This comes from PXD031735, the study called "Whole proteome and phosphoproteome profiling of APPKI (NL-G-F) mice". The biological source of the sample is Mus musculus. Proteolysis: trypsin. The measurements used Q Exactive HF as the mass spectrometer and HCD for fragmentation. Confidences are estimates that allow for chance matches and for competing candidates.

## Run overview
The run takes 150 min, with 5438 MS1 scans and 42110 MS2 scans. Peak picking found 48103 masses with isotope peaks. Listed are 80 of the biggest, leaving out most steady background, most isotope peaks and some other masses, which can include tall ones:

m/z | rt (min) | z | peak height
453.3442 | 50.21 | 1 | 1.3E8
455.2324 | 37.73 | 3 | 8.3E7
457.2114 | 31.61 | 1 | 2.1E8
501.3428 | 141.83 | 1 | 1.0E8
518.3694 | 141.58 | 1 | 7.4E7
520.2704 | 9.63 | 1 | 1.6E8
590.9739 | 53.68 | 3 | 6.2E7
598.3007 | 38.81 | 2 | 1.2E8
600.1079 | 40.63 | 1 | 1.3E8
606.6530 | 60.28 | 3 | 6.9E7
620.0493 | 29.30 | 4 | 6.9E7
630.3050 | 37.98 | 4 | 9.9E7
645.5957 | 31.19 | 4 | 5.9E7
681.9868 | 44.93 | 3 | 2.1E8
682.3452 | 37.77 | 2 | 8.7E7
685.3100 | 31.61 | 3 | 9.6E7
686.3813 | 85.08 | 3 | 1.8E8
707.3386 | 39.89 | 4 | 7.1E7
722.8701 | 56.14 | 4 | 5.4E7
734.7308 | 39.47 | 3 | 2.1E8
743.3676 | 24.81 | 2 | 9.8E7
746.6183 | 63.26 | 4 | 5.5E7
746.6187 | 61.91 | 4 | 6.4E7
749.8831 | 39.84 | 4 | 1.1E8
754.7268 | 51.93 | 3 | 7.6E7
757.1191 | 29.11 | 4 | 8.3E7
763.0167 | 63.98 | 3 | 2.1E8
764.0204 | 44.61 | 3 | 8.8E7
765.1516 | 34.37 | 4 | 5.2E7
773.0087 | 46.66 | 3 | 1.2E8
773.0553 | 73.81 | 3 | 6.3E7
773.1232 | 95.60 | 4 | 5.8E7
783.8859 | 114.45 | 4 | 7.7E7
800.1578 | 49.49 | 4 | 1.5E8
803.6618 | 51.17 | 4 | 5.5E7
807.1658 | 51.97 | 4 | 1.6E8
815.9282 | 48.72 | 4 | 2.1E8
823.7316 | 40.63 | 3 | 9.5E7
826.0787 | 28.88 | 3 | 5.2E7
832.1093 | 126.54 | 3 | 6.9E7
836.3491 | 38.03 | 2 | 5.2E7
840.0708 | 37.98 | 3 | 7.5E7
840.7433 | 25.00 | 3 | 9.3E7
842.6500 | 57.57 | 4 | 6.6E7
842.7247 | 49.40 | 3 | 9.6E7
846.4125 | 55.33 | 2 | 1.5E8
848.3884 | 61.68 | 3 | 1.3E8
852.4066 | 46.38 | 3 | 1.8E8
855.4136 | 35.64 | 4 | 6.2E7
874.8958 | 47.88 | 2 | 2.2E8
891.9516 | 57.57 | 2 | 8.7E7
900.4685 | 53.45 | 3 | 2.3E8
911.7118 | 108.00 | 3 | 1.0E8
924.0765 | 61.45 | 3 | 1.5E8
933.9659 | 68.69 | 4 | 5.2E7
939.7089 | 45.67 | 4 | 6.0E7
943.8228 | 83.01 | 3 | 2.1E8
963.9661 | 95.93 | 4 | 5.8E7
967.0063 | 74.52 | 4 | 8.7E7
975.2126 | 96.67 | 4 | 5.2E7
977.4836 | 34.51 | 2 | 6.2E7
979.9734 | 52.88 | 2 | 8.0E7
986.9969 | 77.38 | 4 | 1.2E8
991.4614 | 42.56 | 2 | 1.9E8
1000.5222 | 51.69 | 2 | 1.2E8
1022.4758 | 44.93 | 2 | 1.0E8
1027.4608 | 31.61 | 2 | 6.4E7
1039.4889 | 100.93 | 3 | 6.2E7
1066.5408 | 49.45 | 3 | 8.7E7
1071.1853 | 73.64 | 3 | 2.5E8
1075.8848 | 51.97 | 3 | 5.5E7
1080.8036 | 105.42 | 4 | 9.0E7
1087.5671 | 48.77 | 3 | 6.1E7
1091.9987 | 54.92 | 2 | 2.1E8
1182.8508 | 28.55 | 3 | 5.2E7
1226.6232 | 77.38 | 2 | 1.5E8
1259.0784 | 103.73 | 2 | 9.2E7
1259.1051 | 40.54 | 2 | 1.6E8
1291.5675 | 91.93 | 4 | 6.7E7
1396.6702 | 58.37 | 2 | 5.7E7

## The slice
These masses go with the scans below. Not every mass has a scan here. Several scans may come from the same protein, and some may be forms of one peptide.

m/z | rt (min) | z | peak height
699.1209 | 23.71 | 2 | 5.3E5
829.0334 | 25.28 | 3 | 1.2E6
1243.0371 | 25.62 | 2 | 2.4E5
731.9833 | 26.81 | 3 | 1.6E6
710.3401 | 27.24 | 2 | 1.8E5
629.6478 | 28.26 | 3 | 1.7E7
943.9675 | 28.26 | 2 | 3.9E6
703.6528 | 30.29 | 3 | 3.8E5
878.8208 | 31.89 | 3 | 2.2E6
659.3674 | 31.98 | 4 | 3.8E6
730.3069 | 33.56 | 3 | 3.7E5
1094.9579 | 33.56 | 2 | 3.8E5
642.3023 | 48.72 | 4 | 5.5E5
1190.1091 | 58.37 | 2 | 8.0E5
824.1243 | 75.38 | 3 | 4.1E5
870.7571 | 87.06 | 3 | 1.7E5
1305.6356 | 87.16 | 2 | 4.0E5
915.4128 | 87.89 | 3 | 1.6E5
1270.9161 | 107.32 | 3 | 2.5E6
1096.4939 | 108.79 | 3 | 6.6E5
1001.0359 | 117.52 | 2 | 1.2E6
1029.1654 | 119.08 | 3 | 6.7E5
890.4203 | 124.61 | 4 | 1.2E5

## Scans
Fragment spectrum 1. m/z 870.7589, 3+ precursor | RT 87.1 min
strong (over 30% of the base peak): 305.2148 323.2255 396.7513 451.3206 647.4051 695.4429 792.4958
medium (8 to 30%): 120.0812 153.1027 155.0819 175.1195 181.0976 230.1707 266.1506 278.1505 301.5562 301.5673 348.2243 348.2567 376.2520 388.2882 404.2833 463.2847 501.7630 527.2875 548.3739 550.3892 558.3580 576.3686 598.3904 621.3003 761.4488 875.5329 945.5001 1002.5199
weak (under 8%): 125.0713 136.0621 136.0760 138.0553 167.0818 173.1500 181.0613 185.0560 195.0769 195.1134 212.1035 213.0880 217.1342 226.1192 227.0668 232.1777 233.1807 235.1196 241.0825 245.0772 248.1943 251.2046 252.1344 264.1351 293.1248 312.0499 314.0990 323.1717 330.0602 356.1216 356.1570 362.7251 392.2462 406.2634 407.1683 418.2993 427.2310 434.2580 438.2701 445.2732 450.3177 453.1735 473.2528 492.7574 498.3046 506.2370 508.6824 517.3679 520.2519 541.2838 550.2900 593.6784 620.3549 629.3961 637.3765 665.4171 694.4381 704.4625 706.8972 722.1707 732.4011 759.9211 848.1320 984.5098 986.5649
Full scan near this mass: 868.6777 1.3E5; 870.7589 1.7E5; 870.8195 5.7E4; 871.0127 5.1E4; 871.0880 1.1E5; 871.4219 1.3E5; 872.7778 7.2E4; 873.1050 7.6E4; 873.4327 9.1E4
Ranked matches:
- [+304.2071]-ASIANS[+79.9663]DGPPAGSQT[+79.9663]PPFK[+304.2071]: 95%
From: Phosphatase and actin regulator (Phactr2, Q91VK6)
Ion assignments: [(451.3206, "y1"), (598.3904, "y2"), (695.4429, "y3"), (348.2243, "y3++"), (792.4958, "y4"), (396.7513, "y4++"), (376.2520, "b1"), (463.2847, "b2"), (576.3686, "b3"), (647.4051, "b4"), (761.4488, "b5"), (875.5329, "y5-H3PO4"), (438.2701, "y5-H3PO4++"), (706.8972, "y11-H3PO4++"), (445.2732, "b2-H2O"), (558.3580, "b3-H2O"), (629.3961, "b4-H2O"), (945.5001, "b7-H3PO4"), (1002.5199, "b8-H3PO4"), (348.2567, "a1"), (548.3739, "a3"), (155.0819, "internal GP"), (195.1134, "internal PP"), (226.1192, "internal PAG"), (252.1344, "internal GPP"), (266.1506, "internal PPA"), (323.1717, "internal GPPA"), (120.0812, "imm F"), (305.2148, "cleaved tag")]

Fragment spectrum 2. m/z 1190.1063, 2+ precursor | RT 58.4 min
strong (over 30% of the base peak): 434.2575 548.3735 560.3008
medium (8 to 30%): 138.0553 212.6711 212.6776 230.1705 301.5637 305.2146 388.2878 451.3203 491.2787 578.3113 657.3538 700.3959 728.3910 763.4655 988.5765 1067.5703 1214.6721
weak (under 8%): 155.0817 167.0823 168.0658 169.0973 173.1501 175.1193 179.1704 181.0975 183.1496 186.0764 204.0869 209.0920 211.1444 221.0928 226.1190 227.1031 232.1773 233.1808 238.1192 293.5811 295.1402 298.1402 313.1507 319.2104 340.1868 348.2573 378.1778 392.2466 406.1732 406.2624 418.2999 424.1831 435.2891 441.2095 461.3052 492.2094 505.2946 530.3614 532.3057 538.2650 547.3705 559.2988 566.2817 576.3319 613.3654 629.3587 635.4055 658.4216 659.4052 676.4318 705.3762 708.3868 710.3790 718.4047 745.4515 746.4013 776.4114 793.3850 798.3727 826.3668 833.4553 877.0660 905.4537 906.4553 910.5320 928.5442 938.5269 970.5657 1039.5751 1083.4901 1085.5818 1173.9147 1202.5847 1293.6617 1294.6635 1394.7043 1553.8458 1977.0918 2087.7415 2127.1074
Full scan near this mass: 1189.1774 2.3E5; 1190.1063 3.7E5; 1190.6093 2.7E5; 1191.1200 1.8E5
Ranked matches:
- [+304.2071]-EGS[+79.9663]PAPLEPEPGASQPK[+304.2071]: 99%
From: Forkhead box protein K2 (Foxk2, Q3UCQ1)
Ion assignments: [(451.3203, "y1"), (548.3735, "y2"), (676.4318, "y3"), (763.4655, "y4"), (988.5765, "y7"), (1214.6721, "y9"), (1553.8458, "y12"), (434.2575, "b1"), (491.2787, "b2"), (826.3668, "b5"), (530.3614, "y2-H2O"), (658.4216, "y3-H2O"), (659.4052, "y3-NH3"), (745.4515, "y4-H2O"), (970.5657, "y7-H2O"), (560.3008, "b3-H3PO4"), (657.3538, "b4-H3PO4"), (728.3910, "b5-H3PO4"), (938.5269, "b7-H3PO4"), (1067.5703, "b8-H3PO4"), (1293.6617, "b10-H3PO4"), (406.2624, "a1"), (798.3727, "a5"), (155.0817, "internal PG"), (169.0973, "internal PA"), (183.1496, "internal PL-CO"), (209.0920, "internal EP-H2O"), (211.1444, "internal PL"), (226.1190, "internal QP"), (227.1031, "internal EP"), (295.1402, "internal SQP-H2O"), (313.1507, "internal SQP"), (340.1868, "internal PLE"), (441.2095, "internal PGASQ"), (538.2650, "internal PGASQP"), (566.2817, "internal PLEPE"), (305.2146, "cleaved tag"), (1294.6635, "b10-H3PO4 isotope")]

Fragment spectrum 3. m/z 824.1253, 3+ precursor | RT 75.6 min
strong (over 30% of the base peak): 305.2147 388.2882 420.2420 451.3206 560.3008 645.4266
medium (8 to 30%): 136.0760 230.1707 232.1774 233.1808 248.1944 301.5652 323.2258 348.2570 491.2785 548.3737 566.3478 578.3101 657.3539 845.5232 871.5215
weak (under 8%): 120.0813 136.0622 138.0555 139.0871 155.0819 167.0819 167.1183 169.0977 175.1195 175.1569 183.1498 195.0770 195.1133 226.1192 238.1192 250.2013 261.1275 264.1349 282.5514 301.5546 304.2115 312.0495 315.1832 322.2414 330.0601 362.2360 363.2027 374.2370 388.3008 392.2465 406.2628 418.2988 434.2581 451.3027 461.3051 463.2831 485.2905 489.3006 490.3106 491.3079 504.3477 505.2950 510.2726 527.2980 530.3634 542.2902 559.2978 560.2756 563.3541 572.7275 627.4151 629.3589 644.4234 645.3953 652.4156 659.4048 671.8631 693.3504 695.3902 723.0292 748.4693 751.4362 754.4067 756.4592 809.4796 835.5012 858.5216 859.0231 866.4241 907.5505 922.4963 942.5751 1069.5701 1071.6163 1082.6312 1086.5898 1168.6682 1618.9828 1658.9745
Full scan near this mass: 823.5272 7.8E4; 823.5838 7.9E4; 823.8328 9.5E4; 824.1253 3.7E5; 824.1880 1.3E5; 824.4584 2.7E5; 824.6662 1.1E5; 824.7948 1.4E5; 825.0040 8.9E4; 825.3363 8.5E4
Ranked matches:
- [+304.2071]-DAS[+79.9663]PPPAFK[+304.2071]PEPPK[+304.2071]: 99%
From: Tight junction protein 2 (Tjp2, Q9Z0U1)
Ion assignments: [(451.3206, "y1"), (548.3737, "y2"), (645.4266, "y3"), (871.5215, "y5"), (652.4156, "y6++"), (1618.9828, "y9"), (858.5216, "y10++"), (420.2420, "b1"), (491.2785, "b2"), (530.3634, "y2-H2O"), (627.4151, "y3-H2O"), (756.4592, "y4-H2O"), (560.3008, "b3-H3PO4"), (657.3539, "b4-H3PO4"), (754.4067, "b5-H3PO4"), (922.4963, "b7-H3PO4"), (1069.5701, "b8-H3PO4"), (751.4362, "b9-H3PO4++"), (392.2465, "a1"), (463.2831, "a2"), (167.1183, "internal PP-CO"), (169.0977, "internal PA"), (195.1133, "internal PP"), (363.2027, "internal PPPA"), (510.2726, "internal PPPAF"), (659.4048, "internal K[+304.2071]PE"), (748.4693, "internal PAFK[+304.2071]"), (845.5232, "internal PPAFK[+304.2071]"), (942.5751, "internal PPPAFK[+304.2071]"), (120.0813, "imm F"), (305.2147, "cleaved tag"), (859.0231, "y10++ isotope")]

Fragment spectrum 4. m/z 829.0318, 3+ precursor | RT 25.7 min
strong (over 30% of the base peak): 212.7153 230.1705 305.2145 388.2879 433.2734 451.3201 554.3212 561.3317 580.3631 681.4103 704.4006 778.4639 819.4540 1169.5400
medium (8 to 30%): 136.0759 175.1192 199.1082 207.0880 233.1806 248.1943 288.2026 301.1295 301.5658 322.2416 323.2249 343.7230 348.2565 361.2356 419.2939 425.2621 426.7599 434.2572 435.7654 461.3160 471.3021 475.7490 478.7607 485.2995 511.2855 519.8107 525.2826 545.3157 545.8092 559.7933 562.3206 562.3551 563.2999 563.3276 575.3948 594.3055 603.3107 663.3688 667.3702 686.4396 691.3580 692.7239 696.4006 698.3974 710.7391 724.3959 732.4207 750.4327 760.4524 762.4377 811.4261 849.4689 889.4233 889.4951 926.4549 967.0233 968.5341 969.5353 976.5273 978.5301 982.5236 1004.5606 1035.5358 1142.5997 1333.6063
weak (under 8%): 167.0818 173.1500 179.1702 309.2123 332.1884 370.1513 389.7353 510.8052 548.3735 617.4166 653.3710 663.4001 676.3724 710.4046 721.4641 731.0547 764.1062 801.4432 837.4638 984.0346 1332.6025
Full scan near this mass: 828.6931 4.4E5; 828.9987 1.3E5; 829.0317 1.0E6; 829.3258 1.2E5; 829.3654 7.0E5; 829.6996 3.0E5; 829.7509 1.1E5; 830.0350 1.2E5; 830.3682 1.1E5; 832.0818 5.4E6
Ranked matches:
- [+304.2071]-QQYSDQDY[+79.9663]HSS[+79.9663]TEK[+304.2071] via the M+1 peak: 50%
- [+304.2071]-QQYSDQDYHS[+79.9663]S[+79.9663]TEK[+304.2071] via the M+1 peak: 35%
- [+304.2071]-QQYSDQDY[+79.9663]HS[+79.9663]STEK[+304.2071] via the M+1 peak: 5%
From: Tight junction protein 2 (Tjp2, Q9Z0U1)
Ion assignments for the leading candidate: [(451.3201, "y1"), (580.3631, "y2"), (681.4103, "y3"), (433.2734, "b1"), (561.3317, "b2"), (724.3959, "b3"), (811.4261, "b4"), (926.4549, "b5"), (1169.5400, "b7"), (562.3551, "y2-H2O"), (663.4001, "y3-H2O"), (750.4327, "y4-H3PO4"), (837.4638, "y5-H3PO4"), (696.4006, "a3"), (136.0759, "imm Y"), (305.2145, "cleaved tag")]

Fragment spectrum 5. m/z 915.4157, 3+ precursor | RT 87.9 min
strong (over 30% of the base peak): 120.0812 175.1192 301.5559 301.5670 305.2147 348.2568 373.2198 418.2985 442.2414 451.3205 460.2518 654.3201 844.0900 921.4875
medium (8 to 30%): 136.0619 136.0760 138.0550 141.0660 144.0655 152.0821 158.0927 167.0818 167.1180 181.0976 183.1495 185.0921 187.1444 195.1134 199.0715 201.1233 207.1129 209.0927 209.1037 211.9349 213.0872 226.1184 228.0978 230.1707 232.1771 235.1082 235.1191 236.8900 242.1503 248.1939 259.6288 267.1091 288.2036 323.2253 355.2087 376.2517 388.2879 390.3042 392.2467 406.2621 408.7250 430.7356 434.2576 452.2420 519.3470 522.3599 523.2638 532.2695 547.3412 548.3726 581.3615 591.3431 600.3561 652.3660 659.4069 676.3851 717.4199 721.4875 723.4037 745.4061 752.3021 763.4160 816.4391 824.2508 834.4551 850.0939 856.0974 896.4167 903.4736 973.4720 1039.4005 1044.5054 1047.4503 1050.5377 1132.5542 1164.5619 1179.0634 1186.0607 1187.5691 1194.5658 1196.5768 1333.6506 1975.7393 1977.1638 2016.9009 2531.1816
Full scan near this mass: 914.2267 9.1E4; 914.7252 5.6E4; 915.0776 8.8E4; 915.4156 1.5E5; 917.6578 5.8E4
Ranked matches:
- [+304.2071]-LEESASFESLS[+79.9663]PSSRPDS[+79.9663]PTR via the M+1 peak: 35%
- [+304.2071]-LEESASFESLSPSS[+79.9663]RPDS[+79.9663]PTR via the M+1 peak: 20%
- [+304.2071]-LEESASFESLSPS[+79.9663]SRPDS[+79.9663]PTR via the M+1 peak: 20%
- [+304.2071]-LEESASFES[+79.9663]LSPSSRPDS[+79.9663]PTR via the M+1 peak: 20%
From: Adenomatous polyposis coli protein (Apc, Q61315)
Ion assignments for the leading candidate: [(175.1192, "y1"), (373.2198, "y3"), (752.3021, "y6"), (418.2985, "b1"), (547.3412, "b2"), (676.3851, "b3"), (763.4160, "b4"), (834.4551, "b5"), (921.4875, "b6"), (158.0927, "y1-NH3"), (355.2087, "y3-H2O"), (442.2414, "y4-H3PO4"), (654.3201, "y6-H3PO4"), (745.4061, "b4-H2O"), (816.4391, "b5-H2O"), (903.4736, "b6-H2O"), (1050.5377, "b7-H2O"), (390.3042, "a1"), (519.3470, "a2"), (120.0812, "imm F"), (305.2147, "cleaved tag")]

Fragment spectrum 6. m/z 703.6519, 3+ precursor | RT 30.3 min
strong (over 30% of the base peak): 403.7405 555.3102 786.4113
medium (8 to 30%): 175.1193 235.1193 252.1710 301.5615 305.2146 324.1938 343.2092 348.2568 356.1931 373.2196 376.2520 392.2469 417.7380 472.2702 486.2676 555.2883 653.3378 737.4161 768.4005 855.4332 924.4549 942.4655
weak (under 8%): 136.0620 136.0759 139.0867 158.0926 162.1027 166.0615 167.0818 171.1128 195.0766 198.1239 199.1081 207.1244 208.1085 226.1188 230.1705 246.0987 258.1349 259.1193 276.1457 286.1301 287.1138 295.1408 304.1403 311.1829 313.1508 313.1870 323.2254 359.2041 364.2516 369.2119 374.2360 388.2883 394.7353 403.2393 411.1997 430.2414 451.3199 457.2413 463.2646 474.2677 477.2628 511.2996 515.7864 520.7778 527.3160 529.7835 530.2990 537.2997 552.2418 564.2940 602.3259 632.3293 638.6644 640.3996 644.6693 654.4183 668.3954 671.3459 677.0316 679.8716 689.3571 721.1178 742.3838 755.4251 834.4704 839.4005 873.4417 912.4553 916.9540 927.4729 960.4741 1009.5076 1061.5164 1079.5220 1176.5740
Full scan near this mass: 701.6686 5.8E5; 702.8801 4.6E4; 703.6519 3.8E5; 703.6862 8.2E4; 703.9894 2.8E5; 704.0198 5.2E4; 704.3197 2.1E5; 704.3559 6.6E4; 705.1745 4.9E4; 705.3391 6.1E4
Ranked matches:
- [+304.2071]-SYIS[+79.9663]PHSS[+79.9663]PSQTPTR: 90%
- [+304.2071]-SYIS[+79.9663]PHS[+79.9663]SPSQTPTR: 5%
From: Autophagy related 2B (Atg2b, A0A1Y7VNP1)
Ion assignments for the leading candidate: [(175.1193, "y1"), (373.2196, "y3"), (474.2677, "y4"), (602.3259, "y5"), (689.3571, "y6"), (786.4113, "y7"), (392.2469, "b1"), (555.3102, "b2"), (668.3954, "b3"), (158.0926, "y1-NH3"), (356.1931, "y3-NH3"), (457.2413, "y4-NH3"), (671.3459, "y6-H2O"), (768.4005, "y7-H2O"), (855.4332, "y8-H3PO4"), (942.4655, "y9-H3PO4"), (1079.5220, "y10-H3PO4"), (1176.5740, "y11-H3PO4"), (537.2997, "b2-H2O"), (737.4161, "b4-H3PO4"), (834.4704, "b5-H3PO4"), (486.2676, "b6-H3PO4++"), (529.7835, "b7-H3PO4++"), (364.2516, "a1"), (527.3160, "a2"), (640.3996, "a3"), (295.1408, "internal PSQ-H2O"), (313.1508, "internal PSQ"), (136.0759, "imm Y"), (305.2146, "cleaved tag")]

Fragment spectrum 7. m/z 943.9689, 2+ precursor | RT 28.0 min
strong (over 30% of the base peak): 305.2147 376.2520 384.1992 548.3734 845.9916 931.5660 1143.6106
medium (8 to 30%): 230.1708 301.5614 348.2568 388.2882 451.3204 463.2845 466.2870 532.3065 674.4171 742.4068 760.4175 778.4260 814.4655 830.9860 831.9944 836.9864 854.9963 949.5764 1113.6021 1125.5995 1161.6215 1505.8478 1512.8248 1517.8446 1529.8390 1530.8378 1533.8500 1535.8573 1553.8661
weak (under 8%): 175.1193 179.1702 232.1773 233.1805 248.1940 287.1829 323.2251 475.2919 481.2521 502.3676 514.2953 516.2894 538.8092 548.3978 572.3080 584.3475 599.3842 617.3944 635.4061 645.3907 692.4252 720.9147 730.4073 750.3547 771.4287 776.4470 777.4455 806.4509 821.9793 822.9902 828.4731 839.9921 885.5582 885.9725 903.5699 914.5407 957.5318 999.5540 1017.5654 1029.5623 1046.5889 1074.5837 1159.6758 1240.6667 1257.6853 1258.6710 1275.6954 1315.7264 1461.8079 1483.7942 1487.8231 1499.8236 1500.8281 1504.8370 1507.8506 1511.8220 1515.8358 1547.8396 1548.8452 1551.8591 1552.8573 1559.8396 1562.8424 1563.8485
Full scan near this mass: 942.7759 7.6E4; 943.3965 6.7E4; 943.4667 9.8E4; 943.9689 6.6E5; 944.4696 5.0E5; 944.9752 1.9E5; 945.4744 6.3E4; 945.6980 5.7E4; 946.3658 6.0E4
Ranked matches:
- [+304.2071]-ASS[+79.9663]LDTRGS[+79.9663]PK[+304.2071]: 85%
- [+304.2071]-ASS[+79.9663]LDT[+79.9663]RGSPK[+304.2071]: 10%
From: Voltage-dependent calcium channel beta subunit-associated regulatory protein (Cbarp, Q66L44)
Ion assignments for the leading candidate: [(451.3204, "y1"), (548.3734, "y2"), (376.2520, "b1"), (463.2845, "b2"), (617.3944, "y3-H3PO4"), (674.4171, "y4-H3PO4"), (931.5660, "y6-H3PO4"), (466.2870, "y6-H3PO4++"), (1046.5889, "y7-H3PO4"), (1159.6758, "y8-H3PO4"), (532.3065, "b3-H3PO4"), (645.3907, "b4-H3PO4"), (760.4175, "b5-H3PO4"), (1017.5654, "b7-H3PO4"), (1074.5837, "b8-H3PO4"), (348.2568, "a1"), (305.2147, "cleaved tag")]

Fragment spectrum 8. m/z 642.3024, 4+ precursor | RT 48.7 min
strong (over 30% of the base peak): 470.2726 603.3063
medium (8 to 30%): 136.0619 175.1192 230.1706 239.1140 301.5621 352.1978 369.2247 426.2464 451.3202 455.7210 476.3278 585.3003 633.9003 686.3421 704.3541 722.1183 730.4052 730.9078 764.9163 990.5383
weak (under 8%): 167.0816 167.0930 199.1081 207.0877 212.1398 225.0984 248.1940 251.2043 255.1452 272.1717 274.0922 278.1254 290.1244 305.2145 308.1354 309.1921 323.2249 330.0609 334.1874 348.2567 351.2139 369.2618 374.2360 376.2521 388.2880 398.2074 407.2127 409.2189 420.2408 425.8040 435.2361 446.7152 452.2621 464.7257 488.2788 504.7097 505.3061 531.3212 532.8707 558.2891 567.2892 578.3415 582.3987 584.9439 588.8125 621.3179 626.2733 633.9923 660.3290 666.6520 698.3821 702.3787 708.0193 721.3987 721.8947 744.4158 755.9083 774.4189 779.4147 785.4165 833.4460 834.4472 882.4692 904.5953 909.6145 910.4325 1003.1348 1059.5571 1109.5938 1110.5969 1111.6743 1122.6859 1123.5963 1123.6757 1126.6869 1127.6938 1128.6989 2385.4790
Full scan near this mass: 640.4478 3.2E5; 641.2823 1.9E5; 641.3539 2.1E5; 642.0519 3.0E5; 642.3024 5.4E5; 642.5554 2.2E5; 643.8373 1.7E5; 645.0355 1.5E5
Ranked matches:
- [+304.2071]-S[+79.9663]GGDTHS[+79.9663]PPRGLGPSIDTPPR via the M+1 peak: 95%
From: SLIT-ROBO Rho GTPase-activating protein 3 (Srgap3, Q812A2)
Ion assignments: [(175.1192, "y1"), (272.1717, "y2"), (369.2247, "y3"), (470.2726, "y4"), (585.3003, "y5"), (698.3821, "y6"), (785.4165, "y7"), (882.4692, "y8"), (1109.5938, "y11"), (730.4052, "y14++"), (255.1452, "y2-NH3"), (351.2139, "y3-H2O"), (352.1978, "y3-NH3"), (452.2621, "y4-H2O"), (567.2892, "y5-H2O"), (721.3987, "y14-H2O++"), (721.8947, "y14-NH3++"), (764.9163, "y15-H3PO4++"), (833.4460, "y16-H3PO4++"), (488.2788, "b3-H3PO4"), (603.3063, "b4-H3PO4"), (704.3541, "b5-H3PO4"), (504.7097, "b7-H3PO4++"), (199.1081, "internal TP"), (239.1140, "internal TH"), (578.3415, "internal PPRGLG"), (305.2145, "cleaved tag"), (730.9078, "y14++ isotope"), (1110.5969, "y11 isotope")]

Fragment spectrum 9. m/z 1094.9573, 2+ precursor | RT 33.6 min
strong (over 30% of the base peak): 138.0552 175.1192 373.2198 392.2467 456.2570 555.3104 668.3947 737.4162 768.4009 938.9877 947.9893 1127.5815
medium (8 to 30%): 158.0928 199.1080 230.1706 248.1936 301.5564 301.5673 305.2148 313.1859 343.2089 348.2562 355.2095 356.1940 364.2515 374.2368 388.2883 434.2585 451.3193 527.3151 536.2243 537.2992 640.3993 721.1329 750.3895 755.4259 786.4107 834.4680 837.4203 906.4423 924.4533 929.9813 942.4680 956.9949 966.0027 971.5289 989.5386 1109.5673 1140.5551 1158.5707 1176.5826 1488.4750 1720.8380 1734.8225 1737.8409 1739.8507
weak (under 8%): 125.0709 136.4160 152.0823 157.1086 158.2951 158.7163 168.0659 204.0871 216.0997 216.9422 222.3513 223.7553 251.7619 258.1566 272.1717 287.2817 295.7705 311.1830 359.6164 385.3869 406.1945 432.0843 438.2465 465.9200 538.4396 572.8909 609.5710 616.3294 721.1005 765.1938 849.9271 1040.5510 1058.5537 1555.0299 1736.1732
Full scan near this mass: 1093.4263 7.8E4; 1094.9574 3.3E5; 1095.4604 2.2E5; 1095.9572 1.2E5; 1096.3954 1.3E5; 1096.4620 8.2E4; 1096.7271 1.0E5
Against scan 6, the neutral mass is about 79.97 Da heavier. The peaks in common include scan 6's b1, b2, b3, y1 and y3.
Ranked matches:
- [+304.2071]-SYISPHS[+79.9663]S[+79.9663]PSQT[+79.9663]PTR: 95%
From: Autophagy related 2B (Atg2b, A0A1Y7VNP1)
Ion assignments: [(175.1192, "y1"), (373.2198, "y3"), (392.2467, "b1"), (555.3104, "b2"), (668.3947, "b3"), (755.4259, "b4"), (989.5386, "b6"), (157.1086, "y1-H2O"), (158.0928, "y1-NH3"), (258.1566, "y2-H2O"), (355.2095, "y3-H2O"), (356.1940, "y3-NH3"), (456.2570, "y4-H3PO4"), (536.2243, "y4-H2O"), (768.4009, "y7-H3PO4"), (537.2992, "b2-H2O"), (737.4162, "b4-H2O"), (834.4680, "b5-H2O"), (971.5289, "b6-H2O"), (1058.5537, "b7-H3PO4"), (364.2515, "a1"), (527.3151, "a2"), (640.3993, "a3"), (199.1080, "internal PT"), (216.0997, "internal SQ"), (305.2148, "cleaved tag")]

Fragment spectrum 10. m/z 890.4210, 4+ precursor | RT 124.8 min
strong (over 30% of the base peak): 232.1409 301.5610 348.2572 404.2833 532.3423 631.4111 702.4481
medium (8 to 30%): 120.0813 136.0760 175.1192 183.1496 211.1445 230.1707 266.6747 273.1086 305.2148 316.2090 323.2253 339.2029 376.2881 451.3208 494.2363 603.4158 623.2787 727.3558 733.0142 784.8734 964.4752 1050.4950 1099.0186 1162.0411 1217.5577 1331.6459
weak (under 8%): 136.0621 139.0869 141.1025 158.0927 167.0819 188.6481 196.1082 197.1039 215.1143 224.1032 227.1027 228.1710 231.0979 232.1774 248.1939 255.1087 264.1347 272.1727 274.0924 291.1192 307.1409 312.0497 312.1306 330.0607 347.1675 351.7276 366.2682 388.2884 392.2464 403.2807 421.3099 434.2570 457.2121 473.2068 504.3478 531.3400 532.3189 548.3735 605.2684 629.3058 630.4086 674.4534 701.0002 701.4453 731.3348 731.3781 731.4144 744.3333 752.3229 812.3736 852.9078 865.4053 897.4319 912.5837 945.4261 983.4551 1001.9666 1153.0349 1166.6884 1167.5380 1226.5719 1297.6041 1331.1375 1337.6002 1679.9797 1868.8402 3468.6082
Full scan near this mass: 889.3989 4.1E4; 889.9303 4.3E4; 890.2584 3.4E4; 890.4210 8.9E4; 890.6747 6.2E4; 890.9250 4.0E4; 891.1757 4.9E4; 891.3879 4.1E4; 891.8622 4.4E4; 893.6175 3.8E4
Ranked matches:
- [+304.2071]-VQVAPLQGS[+79.9663]PPLS[+79.9663]HDDRGFEVIEEFDGR: 99%
From: Tight junction protein 2 (Tjp2, Q9Z0U1)
Ion assignments: [(175.1192, "y1"), (232.1409, "y2"), (347.1675, "y3"), (494.2363, "y4"), (623.2787, "y5"), (752.3229, "y6"), (865.4053, "y7"), (964.4752, "y8"), (1297.6041, "y11"), (727.3558, "y12++"), (784.8734, "y13++"), (404.2833, "b1"), (532.3423, "b2"), (631.4111, "b3"), (702.4481, "b4"), (912.5837, "b6"), (158.0927, "y1-NH3"), (215.1143, "y2-NH3"), (605.2684, "y5-H2O"), (945.4261, "y16-H3PO4++"), (1001.9666, "y17-H3PO4++"), (1050.4950, "y18-H3PO4++"), (1099.0186, "y19-H3PO4++"), (1166.6884, "b9-H3PO4"), (376.2881, "a1"), (504.3478, "a2"), (603.4158, "a3"), (674.4534, "a4"), (183.1496, "internal PL-CO"), (211.1445, "internal PL"), (339.2029, "internal PLQ"), (120.0813, "imm F"), (305.2148, "cleaved tag")]

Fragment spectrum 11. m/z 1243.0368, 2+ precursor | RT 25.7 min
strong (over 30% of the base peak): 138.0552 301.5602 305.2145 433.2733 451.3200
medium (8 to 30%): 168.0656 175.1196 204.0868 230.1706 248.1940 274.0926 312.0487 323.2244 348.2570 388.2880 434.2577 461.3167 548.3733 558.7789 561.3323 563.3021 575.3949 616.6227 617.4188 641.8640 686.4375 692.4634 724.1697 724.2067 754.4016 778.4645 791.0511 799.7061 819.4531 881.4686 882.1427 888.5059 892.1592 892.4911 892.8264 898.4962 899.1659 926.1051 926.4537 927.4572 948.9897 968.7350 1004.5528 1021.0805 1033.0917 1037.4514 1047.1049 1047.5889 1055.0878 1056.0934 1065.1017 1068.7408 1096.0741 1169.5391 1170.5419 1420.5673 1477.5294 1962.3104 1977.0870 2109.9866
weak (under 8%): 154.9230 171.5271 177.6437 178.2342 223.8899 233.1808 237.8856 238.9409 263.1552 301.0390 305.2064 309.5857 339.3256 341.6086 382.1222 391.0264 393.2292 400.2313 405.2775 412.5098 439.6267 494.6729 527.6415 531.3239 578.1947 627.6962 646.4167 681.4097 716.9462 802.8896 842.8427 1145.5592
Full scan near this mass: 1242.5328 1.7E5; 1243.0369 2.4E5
Ranked matches:
- [+304.2071]-QQYSDQDY[+79.9663]HSS[+79.9663]TEK[+304.2071] via the M+1 peak: 30%
- [+304.2071]-QQYSDQDY[+79.9663]HS[+79.9663]STEK[+304.2071] via the M+1 peak: 20%
- [+304.2071]-QQYSDQDYHS[+79.9663]S[+79.9663]TEK[+304.2071] via the M+1 peak: 10%
- something else: 40%
From: Tight junction protein 2 (Tjp2, Q9Z0U1), if the peptide is right
Ion assignments for the leading candidate: [(451.3200, "y1"), (681.4097, "y3"), (433.2733, "b1"), (561.3323, "b2"), (926.4537, "b5"), (1169.5391, "b7"), (405.2775, "a1"), (305.2145, "cleaved tag"), (927.4572, "b5 isotope"), (1170.5419, "b7 isotope")]

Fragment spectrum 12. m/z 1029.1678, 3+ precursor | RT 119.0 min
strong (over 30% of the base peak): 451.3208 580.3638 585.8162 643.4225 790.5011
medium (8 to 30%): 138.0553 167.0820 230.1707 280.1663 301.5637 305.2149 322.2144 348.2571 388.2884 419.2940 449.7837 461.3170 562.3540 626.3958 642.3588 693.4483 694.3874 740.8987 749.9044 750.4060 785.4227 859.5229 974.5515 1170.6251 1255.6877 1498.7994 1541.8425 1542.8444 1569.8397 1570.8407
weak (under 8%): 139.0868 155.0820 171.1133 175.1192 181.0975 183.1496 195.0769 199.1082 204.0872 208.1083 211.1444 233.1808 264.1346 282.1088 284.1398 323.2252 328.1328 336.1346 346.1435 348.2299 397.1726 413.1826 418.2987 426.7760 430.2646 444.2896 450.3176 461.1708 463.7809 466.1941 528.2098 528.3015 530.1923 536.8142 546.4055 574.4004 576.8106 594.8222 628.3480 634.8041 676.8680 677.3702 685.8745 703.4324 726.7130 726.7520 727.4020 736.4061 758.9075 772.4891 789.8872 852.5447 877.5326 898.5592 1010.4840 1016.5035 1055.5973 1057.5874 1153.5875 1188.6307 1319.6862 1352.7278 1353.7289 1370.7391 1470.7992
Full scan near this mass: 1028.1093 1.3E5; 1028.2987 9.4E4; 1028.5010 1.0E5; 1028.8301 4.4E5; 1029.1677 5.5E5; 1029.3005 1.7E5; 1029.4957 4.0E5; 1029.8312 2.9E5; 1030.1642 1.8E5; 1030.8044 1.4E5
Ranked matches:
- [+304.2071]-RLS[+79.9663]PWEDLSQAPTM[+15.9949]DS[+79.9663]PLEK[+304.2071] via the M+1 peak: 95%
From: Phospholipid phosphatase-related protein type 2 (Plppr2, Q8VCY8)
Ion assignments: [(451.3208, "y1"), (580.3638, "y2"), (693.4483, "y3"), (790.5011, "y4"), (461.3170, "b1"), (574.4004, "b2"), (634.8041, "b7++"), (562.3540, "y2-H2O"), (772.4891, "y4-H2O"), (859.5229, "y5-H3PO4"), (430.2646, "y5-H3PO4++"), (974.5515, "y6-H3PO4"), (1319.6862, "y9-H3PO4"), (643.4225, "b3-H3PO4"), (322.2144, "b3-H3PO4++"), (463.7809, "b5-H3PO4++"), (1055.5973, "b6-H3PO4"), (528.3015, "b6-H3PO4++"), (1170.6251, "b7-H3PO4"), (585.8162, "b7-H3PO4++"), (642.3588, "b8-H3PO4++"), (1370.7391, "b9-H3PO4"), (685.8745, "b9-H3PO4++"), (1498.7994, "b10-H3PO4"), (749.9044, "b10-H3PO4++"), (789.8872, "b10-H2O++"), (1569.8397, "b11-H3PO4"), (785.4227, "b11-H3PO4++"), (546.4055, "a2"), (171.1133, "internal PT-CO"), (181.0975, "internal PT-H2O"), (183.1496, "internal PL-CO"), (199.1082, "internal PT"), (211.1444, "internal PL"), (284.1398, "internal PW"), (328.1328, "internal PTM[+15.9949]-H2O"), (346.1435, "internal PTM[+15.9949]"), (413.1826, "internal PWE"), (461.1708, "internal PTM[+15.9949]D"), (528.2098, "internal PWED"), (305.2149, "cleaved tag"), (750.4060, "b10-H3PO4++ isotope"), (1570.8407, "b11-H3PO4 isotope")]

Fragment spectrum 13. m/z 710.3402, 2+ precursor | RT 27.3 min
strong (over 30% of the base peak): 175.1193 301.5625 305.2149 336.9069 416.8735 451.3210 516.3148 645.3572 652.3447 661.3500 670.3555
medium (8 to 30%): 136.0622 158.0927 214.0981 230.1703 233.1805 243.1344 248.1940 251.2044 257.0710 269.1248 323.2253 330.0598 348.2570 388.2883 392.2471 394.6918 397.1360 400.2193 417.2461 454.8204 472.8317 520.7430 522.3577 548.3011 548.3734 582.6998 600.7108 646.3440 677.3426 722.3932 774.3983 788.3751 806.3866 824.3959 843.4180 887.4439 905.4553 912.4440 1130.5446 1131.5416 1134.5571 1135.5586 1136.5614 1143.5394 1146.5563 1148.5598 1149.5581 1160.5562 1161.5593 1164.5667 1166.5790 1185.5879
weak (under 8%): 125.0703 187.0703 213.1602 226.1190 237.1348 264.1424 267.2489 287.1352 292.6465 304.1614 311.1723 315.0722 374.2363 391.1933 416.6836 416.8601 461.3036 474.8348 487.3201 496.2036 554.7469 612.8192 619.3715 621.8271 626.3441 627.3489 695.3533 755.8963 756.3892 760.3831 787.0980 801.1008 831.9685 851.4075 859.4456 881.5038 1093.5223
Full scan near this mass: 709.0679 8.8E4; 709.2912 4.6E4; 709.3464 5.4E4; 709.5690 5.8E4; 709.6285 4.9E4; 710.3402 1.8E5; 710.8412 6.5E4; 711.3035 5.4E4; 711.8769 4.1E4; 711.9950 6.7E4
Ranked matches:
- [+304.2071]-SSS[+79.9663]EEVLER: 85%
- [+304.2071]-SS[+79.9663]SEEVLER: 10%
From: Sodium/hydrogen exchanger 7 (Slc9a7, Q8BLV3)
Ion assignments for the leading candidate: [(175.1193, "y1"), (304.1614, "y2"), (417.2461, "y3"), (516.3148, "y4"), (645.3572, "y5"), (774.3983, "y6"), (392.2471, "b1"), (158.0927, "y1-NH3"), (287.1352, "y2-NH3"), (400.2193, "y3-NH3"), (627.3489, "y5-H2O"), (756.3892, "y6-H2O"), (843.4180, "y7-H3PO4"), (548.3011, "b3-H3PO4"), (677.3426, "b4-H3PO4"), (806.3866, "b5-H3PO4"), (905.4553, "b6-H3PO4"), (661.3500, "prec-H3PO4++"), (305.2149, "cleaved tag")]

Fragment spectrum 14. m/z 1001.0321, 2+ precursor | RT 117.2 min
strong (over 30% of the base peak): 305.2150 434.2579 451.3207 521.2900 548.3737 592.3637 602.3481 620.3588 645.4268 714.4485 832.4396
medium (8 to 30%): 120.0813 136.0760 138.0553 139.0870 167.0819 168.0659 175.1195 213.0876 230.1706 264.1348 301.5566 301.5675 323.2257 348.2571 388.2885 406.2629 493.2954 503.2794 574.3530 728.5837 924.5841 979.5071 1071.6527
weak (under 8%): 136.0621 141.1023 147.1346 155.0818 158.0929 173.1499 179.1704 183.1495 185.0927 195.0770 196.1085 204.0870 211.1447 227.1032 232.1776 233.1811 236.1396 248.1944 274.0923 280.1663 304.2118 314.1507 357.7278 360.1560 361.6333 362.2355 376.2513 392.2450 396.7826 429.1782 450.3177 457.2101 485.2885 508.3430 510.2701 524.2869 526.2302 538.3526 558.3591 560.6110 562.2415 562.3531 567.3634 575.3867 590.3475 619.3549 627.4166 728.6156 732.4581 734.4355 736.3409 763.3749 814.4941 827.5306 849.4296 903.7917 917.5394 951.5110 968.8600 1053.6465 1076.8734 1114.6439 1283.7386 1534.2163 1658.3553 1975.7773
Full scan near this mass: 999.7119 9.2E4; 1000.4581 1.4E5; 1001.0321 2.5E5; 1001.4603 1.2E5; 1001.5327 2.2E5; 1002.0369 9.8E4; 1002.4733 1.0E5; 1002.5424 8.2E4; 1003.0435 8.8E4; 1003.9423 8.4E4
Ranked matches:
- [+304.2071]-ESVPDFPLS[+79.9663]PPK[+304.2071]: 99%
From: Stathmin (Stmn1, P54227)
Ion assignments: [(451.3207, "y1"), (548.3737, "y2"), (645.4268, "y3"), (434.2579, "b1"), (521.2900, "b2"), (620.3588, "b3"), (832.4396, "b5"), (979.5071, "b6"), (627.4166, "y3-H2O"), (714.4485, "y4-H3PO4"), (827.5306, "y5-H3PO4"), (924.5841, "y6-H3PO4"), (1071.6527, "y7-H3PO4"), (1283.7386, "y9-H3PO4"), (503.2794, "b2-H2O"), (602.3481, "b3-H2O"), (406.2629, "a1"), (493.2954, "a2"), (592.3637, "a3"), (951.5110, "a6"), (183.1495, "internal PL-CO"), (185.0927, "internal PD-CO"), (211.1447, "internal PL"), (213.0876, "internal PD"), (360.1560, "internal PDF"), (457.2101, "internal PDFP"), (120.0813, "imm F"), (305.2150, "cleaved tag")]

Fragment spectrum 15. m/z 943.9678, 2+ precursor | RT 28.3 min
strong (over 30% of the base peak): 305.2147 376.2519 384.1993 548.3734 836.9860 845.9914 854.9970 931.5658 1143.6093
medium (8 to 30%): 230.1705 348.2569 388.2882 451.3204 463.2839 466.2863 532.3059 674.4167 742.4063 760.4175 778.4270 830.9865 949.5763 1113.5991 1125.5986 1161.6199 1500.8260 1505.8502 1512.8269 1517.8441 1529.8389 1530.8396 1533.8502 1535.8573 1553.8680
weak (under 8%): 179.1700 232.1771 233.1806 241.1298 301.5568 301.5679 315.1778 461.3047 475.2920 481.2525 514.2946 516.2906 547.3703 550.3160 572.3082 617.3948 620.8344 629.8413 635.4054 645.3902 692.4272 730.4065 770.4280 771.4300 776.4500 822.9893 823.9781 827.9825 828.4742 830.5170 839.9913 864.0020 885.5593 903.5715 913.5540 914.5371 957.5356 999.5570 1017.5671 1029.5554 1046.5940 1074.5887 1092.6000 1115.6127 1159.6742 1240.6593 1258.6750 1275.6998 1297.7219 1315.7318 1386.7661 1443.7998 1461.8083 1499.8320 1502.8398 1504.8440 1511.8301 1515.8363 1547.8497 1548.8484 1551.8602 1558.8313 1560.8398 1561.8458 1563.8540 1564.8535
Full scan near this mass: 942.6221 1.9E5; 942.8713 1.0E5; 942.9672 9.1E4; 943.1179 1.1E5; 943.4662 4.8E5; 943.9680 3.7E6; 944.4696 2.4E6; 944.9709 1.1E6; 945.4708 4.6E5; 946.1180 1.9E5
The same precursor as scan 7 and at about the same time. The peaks in common include that scan's b1, b2, y1 and y2.
Ranked matches:
- [+304.2071]-ASS[+79.9663]LDTRGS[+79.9663]PK[+304.2071]: 98%
From: Voltage-dependent calcium channel beta subunit-associated regulatory protein (Cbarp, Q66L44)
Ion assignments: [(451.3204, "y1"), (548.3734, "y2"), (376.2519, "b1"), (463.2839, "b2"), (617.3948, "y3-H3PO4"), (674.4167, "y4-H3PO4"), (830.5170, "y5-H3PO4"), (931.5658, "y6-H3PO4"), (466.2863, "y6-H3PO4++"), (1046.5940, "y7-H3PO4"), (1159.6742, "y8-H3PO4"), (532.3059, "b3-H3PO4"), (645.3902, "b4-H3PO4"), (760.4175, "b5-H3PO4"), (1017.5671, "b7-H3PO4"), (1074.5887, "b8-H3PO4"), (348.2569, "a1"), (315.1778, "internal TRG"), (305.2147, "cleaved tag")]

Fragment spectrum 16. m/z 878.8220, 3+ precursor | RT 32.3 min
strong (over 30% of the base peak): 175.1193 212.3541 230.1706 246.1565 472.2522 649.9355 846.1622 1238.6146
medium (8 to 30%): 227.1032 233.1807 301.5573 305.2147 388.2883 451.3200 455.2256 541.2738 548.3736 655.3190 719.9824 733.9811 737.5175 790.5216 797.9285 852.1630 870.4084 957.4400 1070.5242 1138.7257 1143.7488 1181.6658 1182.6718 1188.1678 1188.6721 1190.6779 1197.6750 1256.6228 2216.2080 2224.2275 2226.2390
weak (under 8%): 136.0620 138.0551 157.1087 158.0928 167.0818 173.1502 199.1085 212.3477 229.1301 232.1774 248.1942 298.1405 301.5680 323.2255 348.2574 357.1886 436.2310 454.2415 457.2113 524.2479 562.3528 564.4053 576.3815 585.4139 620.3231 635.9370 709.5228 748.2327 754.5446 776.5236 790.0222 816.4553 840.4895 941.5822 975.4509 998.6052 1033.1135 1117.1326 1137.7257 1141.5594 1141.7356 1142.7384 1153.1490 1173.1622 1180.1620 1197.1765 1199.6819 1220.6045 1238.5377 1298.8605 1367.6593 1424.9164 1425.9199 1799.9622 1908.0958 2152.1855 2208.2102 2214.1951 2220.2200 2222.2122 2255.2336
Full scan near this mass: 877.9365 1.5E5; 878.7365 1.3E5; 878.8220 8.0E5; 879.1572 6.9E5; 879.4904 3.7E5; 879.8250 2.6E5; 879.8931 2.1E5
Ranked matches:
- [+304.2071]-K[+304.2071]K[+304.2071]EPAISSQNS[+79.9663]PEAR: 99%
From: Transcription elongation factor A protein 1 (Tcea1, P10711)
Ion assignments: [(175.1193, "y1"), (246.1565, "y2"), (472.2522, "y4"), (737.5175, "b1"), (585.4139, "b2++"), (1298.8605, "b3"), (649.9355, "b3++"), (733.9811, "b5++"), (790.5216, "b6++"), (941.5822, "b9++"), (998.6052, "b10++"), (157.1087, "y1-H2O"), (158.0928, "y1-NH3"), (229.1301, "y2-NH3"), (357.1886, "y3-H2O"), (454.2415, "y4-H2O"), (455.2256, "y4-NH3"), (541.2738, "y5-H3PO4"), (655.3190, "y6-H3PO4"), (870.4084, "y8-H3PO4"), (957.4400, "y9-H3PO4"), (1070.5242, "y10-H3PO4"), (1141.5594, "y11-H3PO4"), (1238.6146, "y12-H3PO4"), (1367.6593, "y13-H3PO4"), (1799.9622, "y14-H3PO4"), (1033.1135, "b11-H3PO4++"), (709.5228, "a1"), (846.1622, "prec-H3PO4+++"), (199.1085, "internal EP-CO"), (227.1032, "internal EP"), (298.1405, "internal EPA"), (562.3528, "internal K[+304.2071]E"), (305.2147, "cleaved tag")]

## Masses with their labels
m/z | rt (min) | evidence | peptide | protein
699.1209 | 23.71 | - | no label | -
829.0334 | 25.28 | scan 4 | [+304.2071]-QQYSDQDY[+79.9663]HSS[+79.9663]TEK[+304.2071] via the M+1 peak (site uncertain) | Tjp2
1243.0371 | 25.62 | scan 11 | [+304.2071]-QQYSDQDY[+79.9663]HSS[+79.9663]TEK[+304.2071] via the M+1 peak (only a guess) | Tjp2, if the peptide is right
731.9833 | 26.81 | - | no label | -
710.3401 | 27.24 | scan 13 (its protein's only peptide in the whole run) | [+304.2071]-SSS[+79.9663]EEVLER (site uncertain) | Slc9a7 (rests on one peptide)
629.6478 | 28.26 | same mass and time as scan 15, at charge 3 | [+304.2071]-ASS[+79.9663]LDTRGS[+79.9663]PK[+304.2071] | Cbarp
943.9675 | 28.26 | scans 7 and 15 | [+304.2071]-ASS[+79.9663]LDTRGS[+79.9663]PK[+304.2071] | Cbarp
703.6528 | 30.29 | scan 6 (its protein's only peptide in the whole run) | [+304.2071]-SYIS[+79.9663]PHSS[+79.9663]PSQTPTR (site uncertain) | Atg2b (rests on one peptide)
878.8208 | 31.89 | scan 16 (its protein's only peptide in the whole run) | [+304.2071]-K[+304.2071]K[+304.2071]EPAISSQNS[+79.9663]PEAR | Tcea1 (rests on one peptide)
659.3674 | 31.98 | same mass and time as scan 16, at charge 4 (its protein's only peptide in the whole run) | [+304.2071]-K[+304.2071]K[+304.2071]EPAISSQNS[+79.9663]PEAR | Tcea1 (rests on one peptide)
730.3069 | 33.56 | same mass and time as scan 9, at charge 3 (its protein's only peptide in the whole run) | [+304.2071]-SYISPHS[+79.9663]S[+79.9663]PSQT[+79.9663]PTR | Atg2b (rests on one peptide)
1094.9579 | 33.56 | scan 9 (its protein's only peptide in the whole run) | [+304.2071]-SYISPHS[+79.9663]S[+79.9663]PSQT[+79.9663]PTR | Atg2b (rests on one peptide)
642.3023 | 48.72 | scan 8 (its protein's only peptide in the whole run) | [+304.2071]-S[+79.9663]GGDTHS[+79.9663]PPRGLGPSIDTPPR via the M+1 peak | Srgap3 (rests on one peptide)
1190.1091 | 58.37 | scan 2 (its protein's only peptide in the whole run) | [+304.2071]-EGS[+79.9663]PAPLEPEPGASQPK[+304.2071] | Foxk2 (rests on one peptide)
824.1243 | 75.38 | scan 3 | [+304.2071]-DAS[+79.9663]PPPAFK[+304.2071]PEPPK[+304.2071] | Tjp2
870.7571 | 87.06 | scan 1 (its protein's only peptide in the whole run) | [+304.2071]-ASIANS[+79.9663]DGPPAGSQT[+79.9663]PPFK[+304.2071] | Phactr2 (rests on one peptide)
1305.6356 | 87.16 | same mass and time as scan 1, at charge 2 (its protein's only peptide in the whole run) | [+304.2071]-ASIANS[+79.9663]DGPPAGSQT[+79.9663]PPFK[+304.2071] | Phactr2 (rests on one peptide)
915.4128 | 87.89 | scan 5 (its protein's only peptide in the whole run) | [+304.2071]-LEESASFESLS[+79.9663]PSSRPDS[+79.9663]PTR via the M+1 peak (site uncertain) | Apc (rests on one peptide)
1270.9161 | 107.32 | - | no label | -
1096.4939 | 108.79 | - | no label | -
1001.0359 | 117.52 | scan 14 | [+304.2071]-ESVPDFPLS[+79.9663]PPK[+304.2071] | Stmn1
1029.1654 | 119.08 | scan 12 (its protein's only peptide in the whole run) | [+304.2071]-RLS[+79.9663]PWEDLSQAPTM[+15.9949]DS[+79.9663]PLEK[+304.2071] via the M+1 peak | Plppr2 (rests on one peptide)
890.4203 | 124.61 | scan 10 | [+304.2071]-VQVAPLQGS[+79.9663]PPLS[+79.9663]HDDRGFEVIEEFDGR | Tjp2

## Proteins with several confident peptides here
- Scans 3, 4 and 10: 3 peptides of Tight junction protein 2 (Tjp2, Q9Z0U1). These scans cover residues 99-126, 401-414 and 966-979 of its 1167 residues. Scan 11 may belong here too.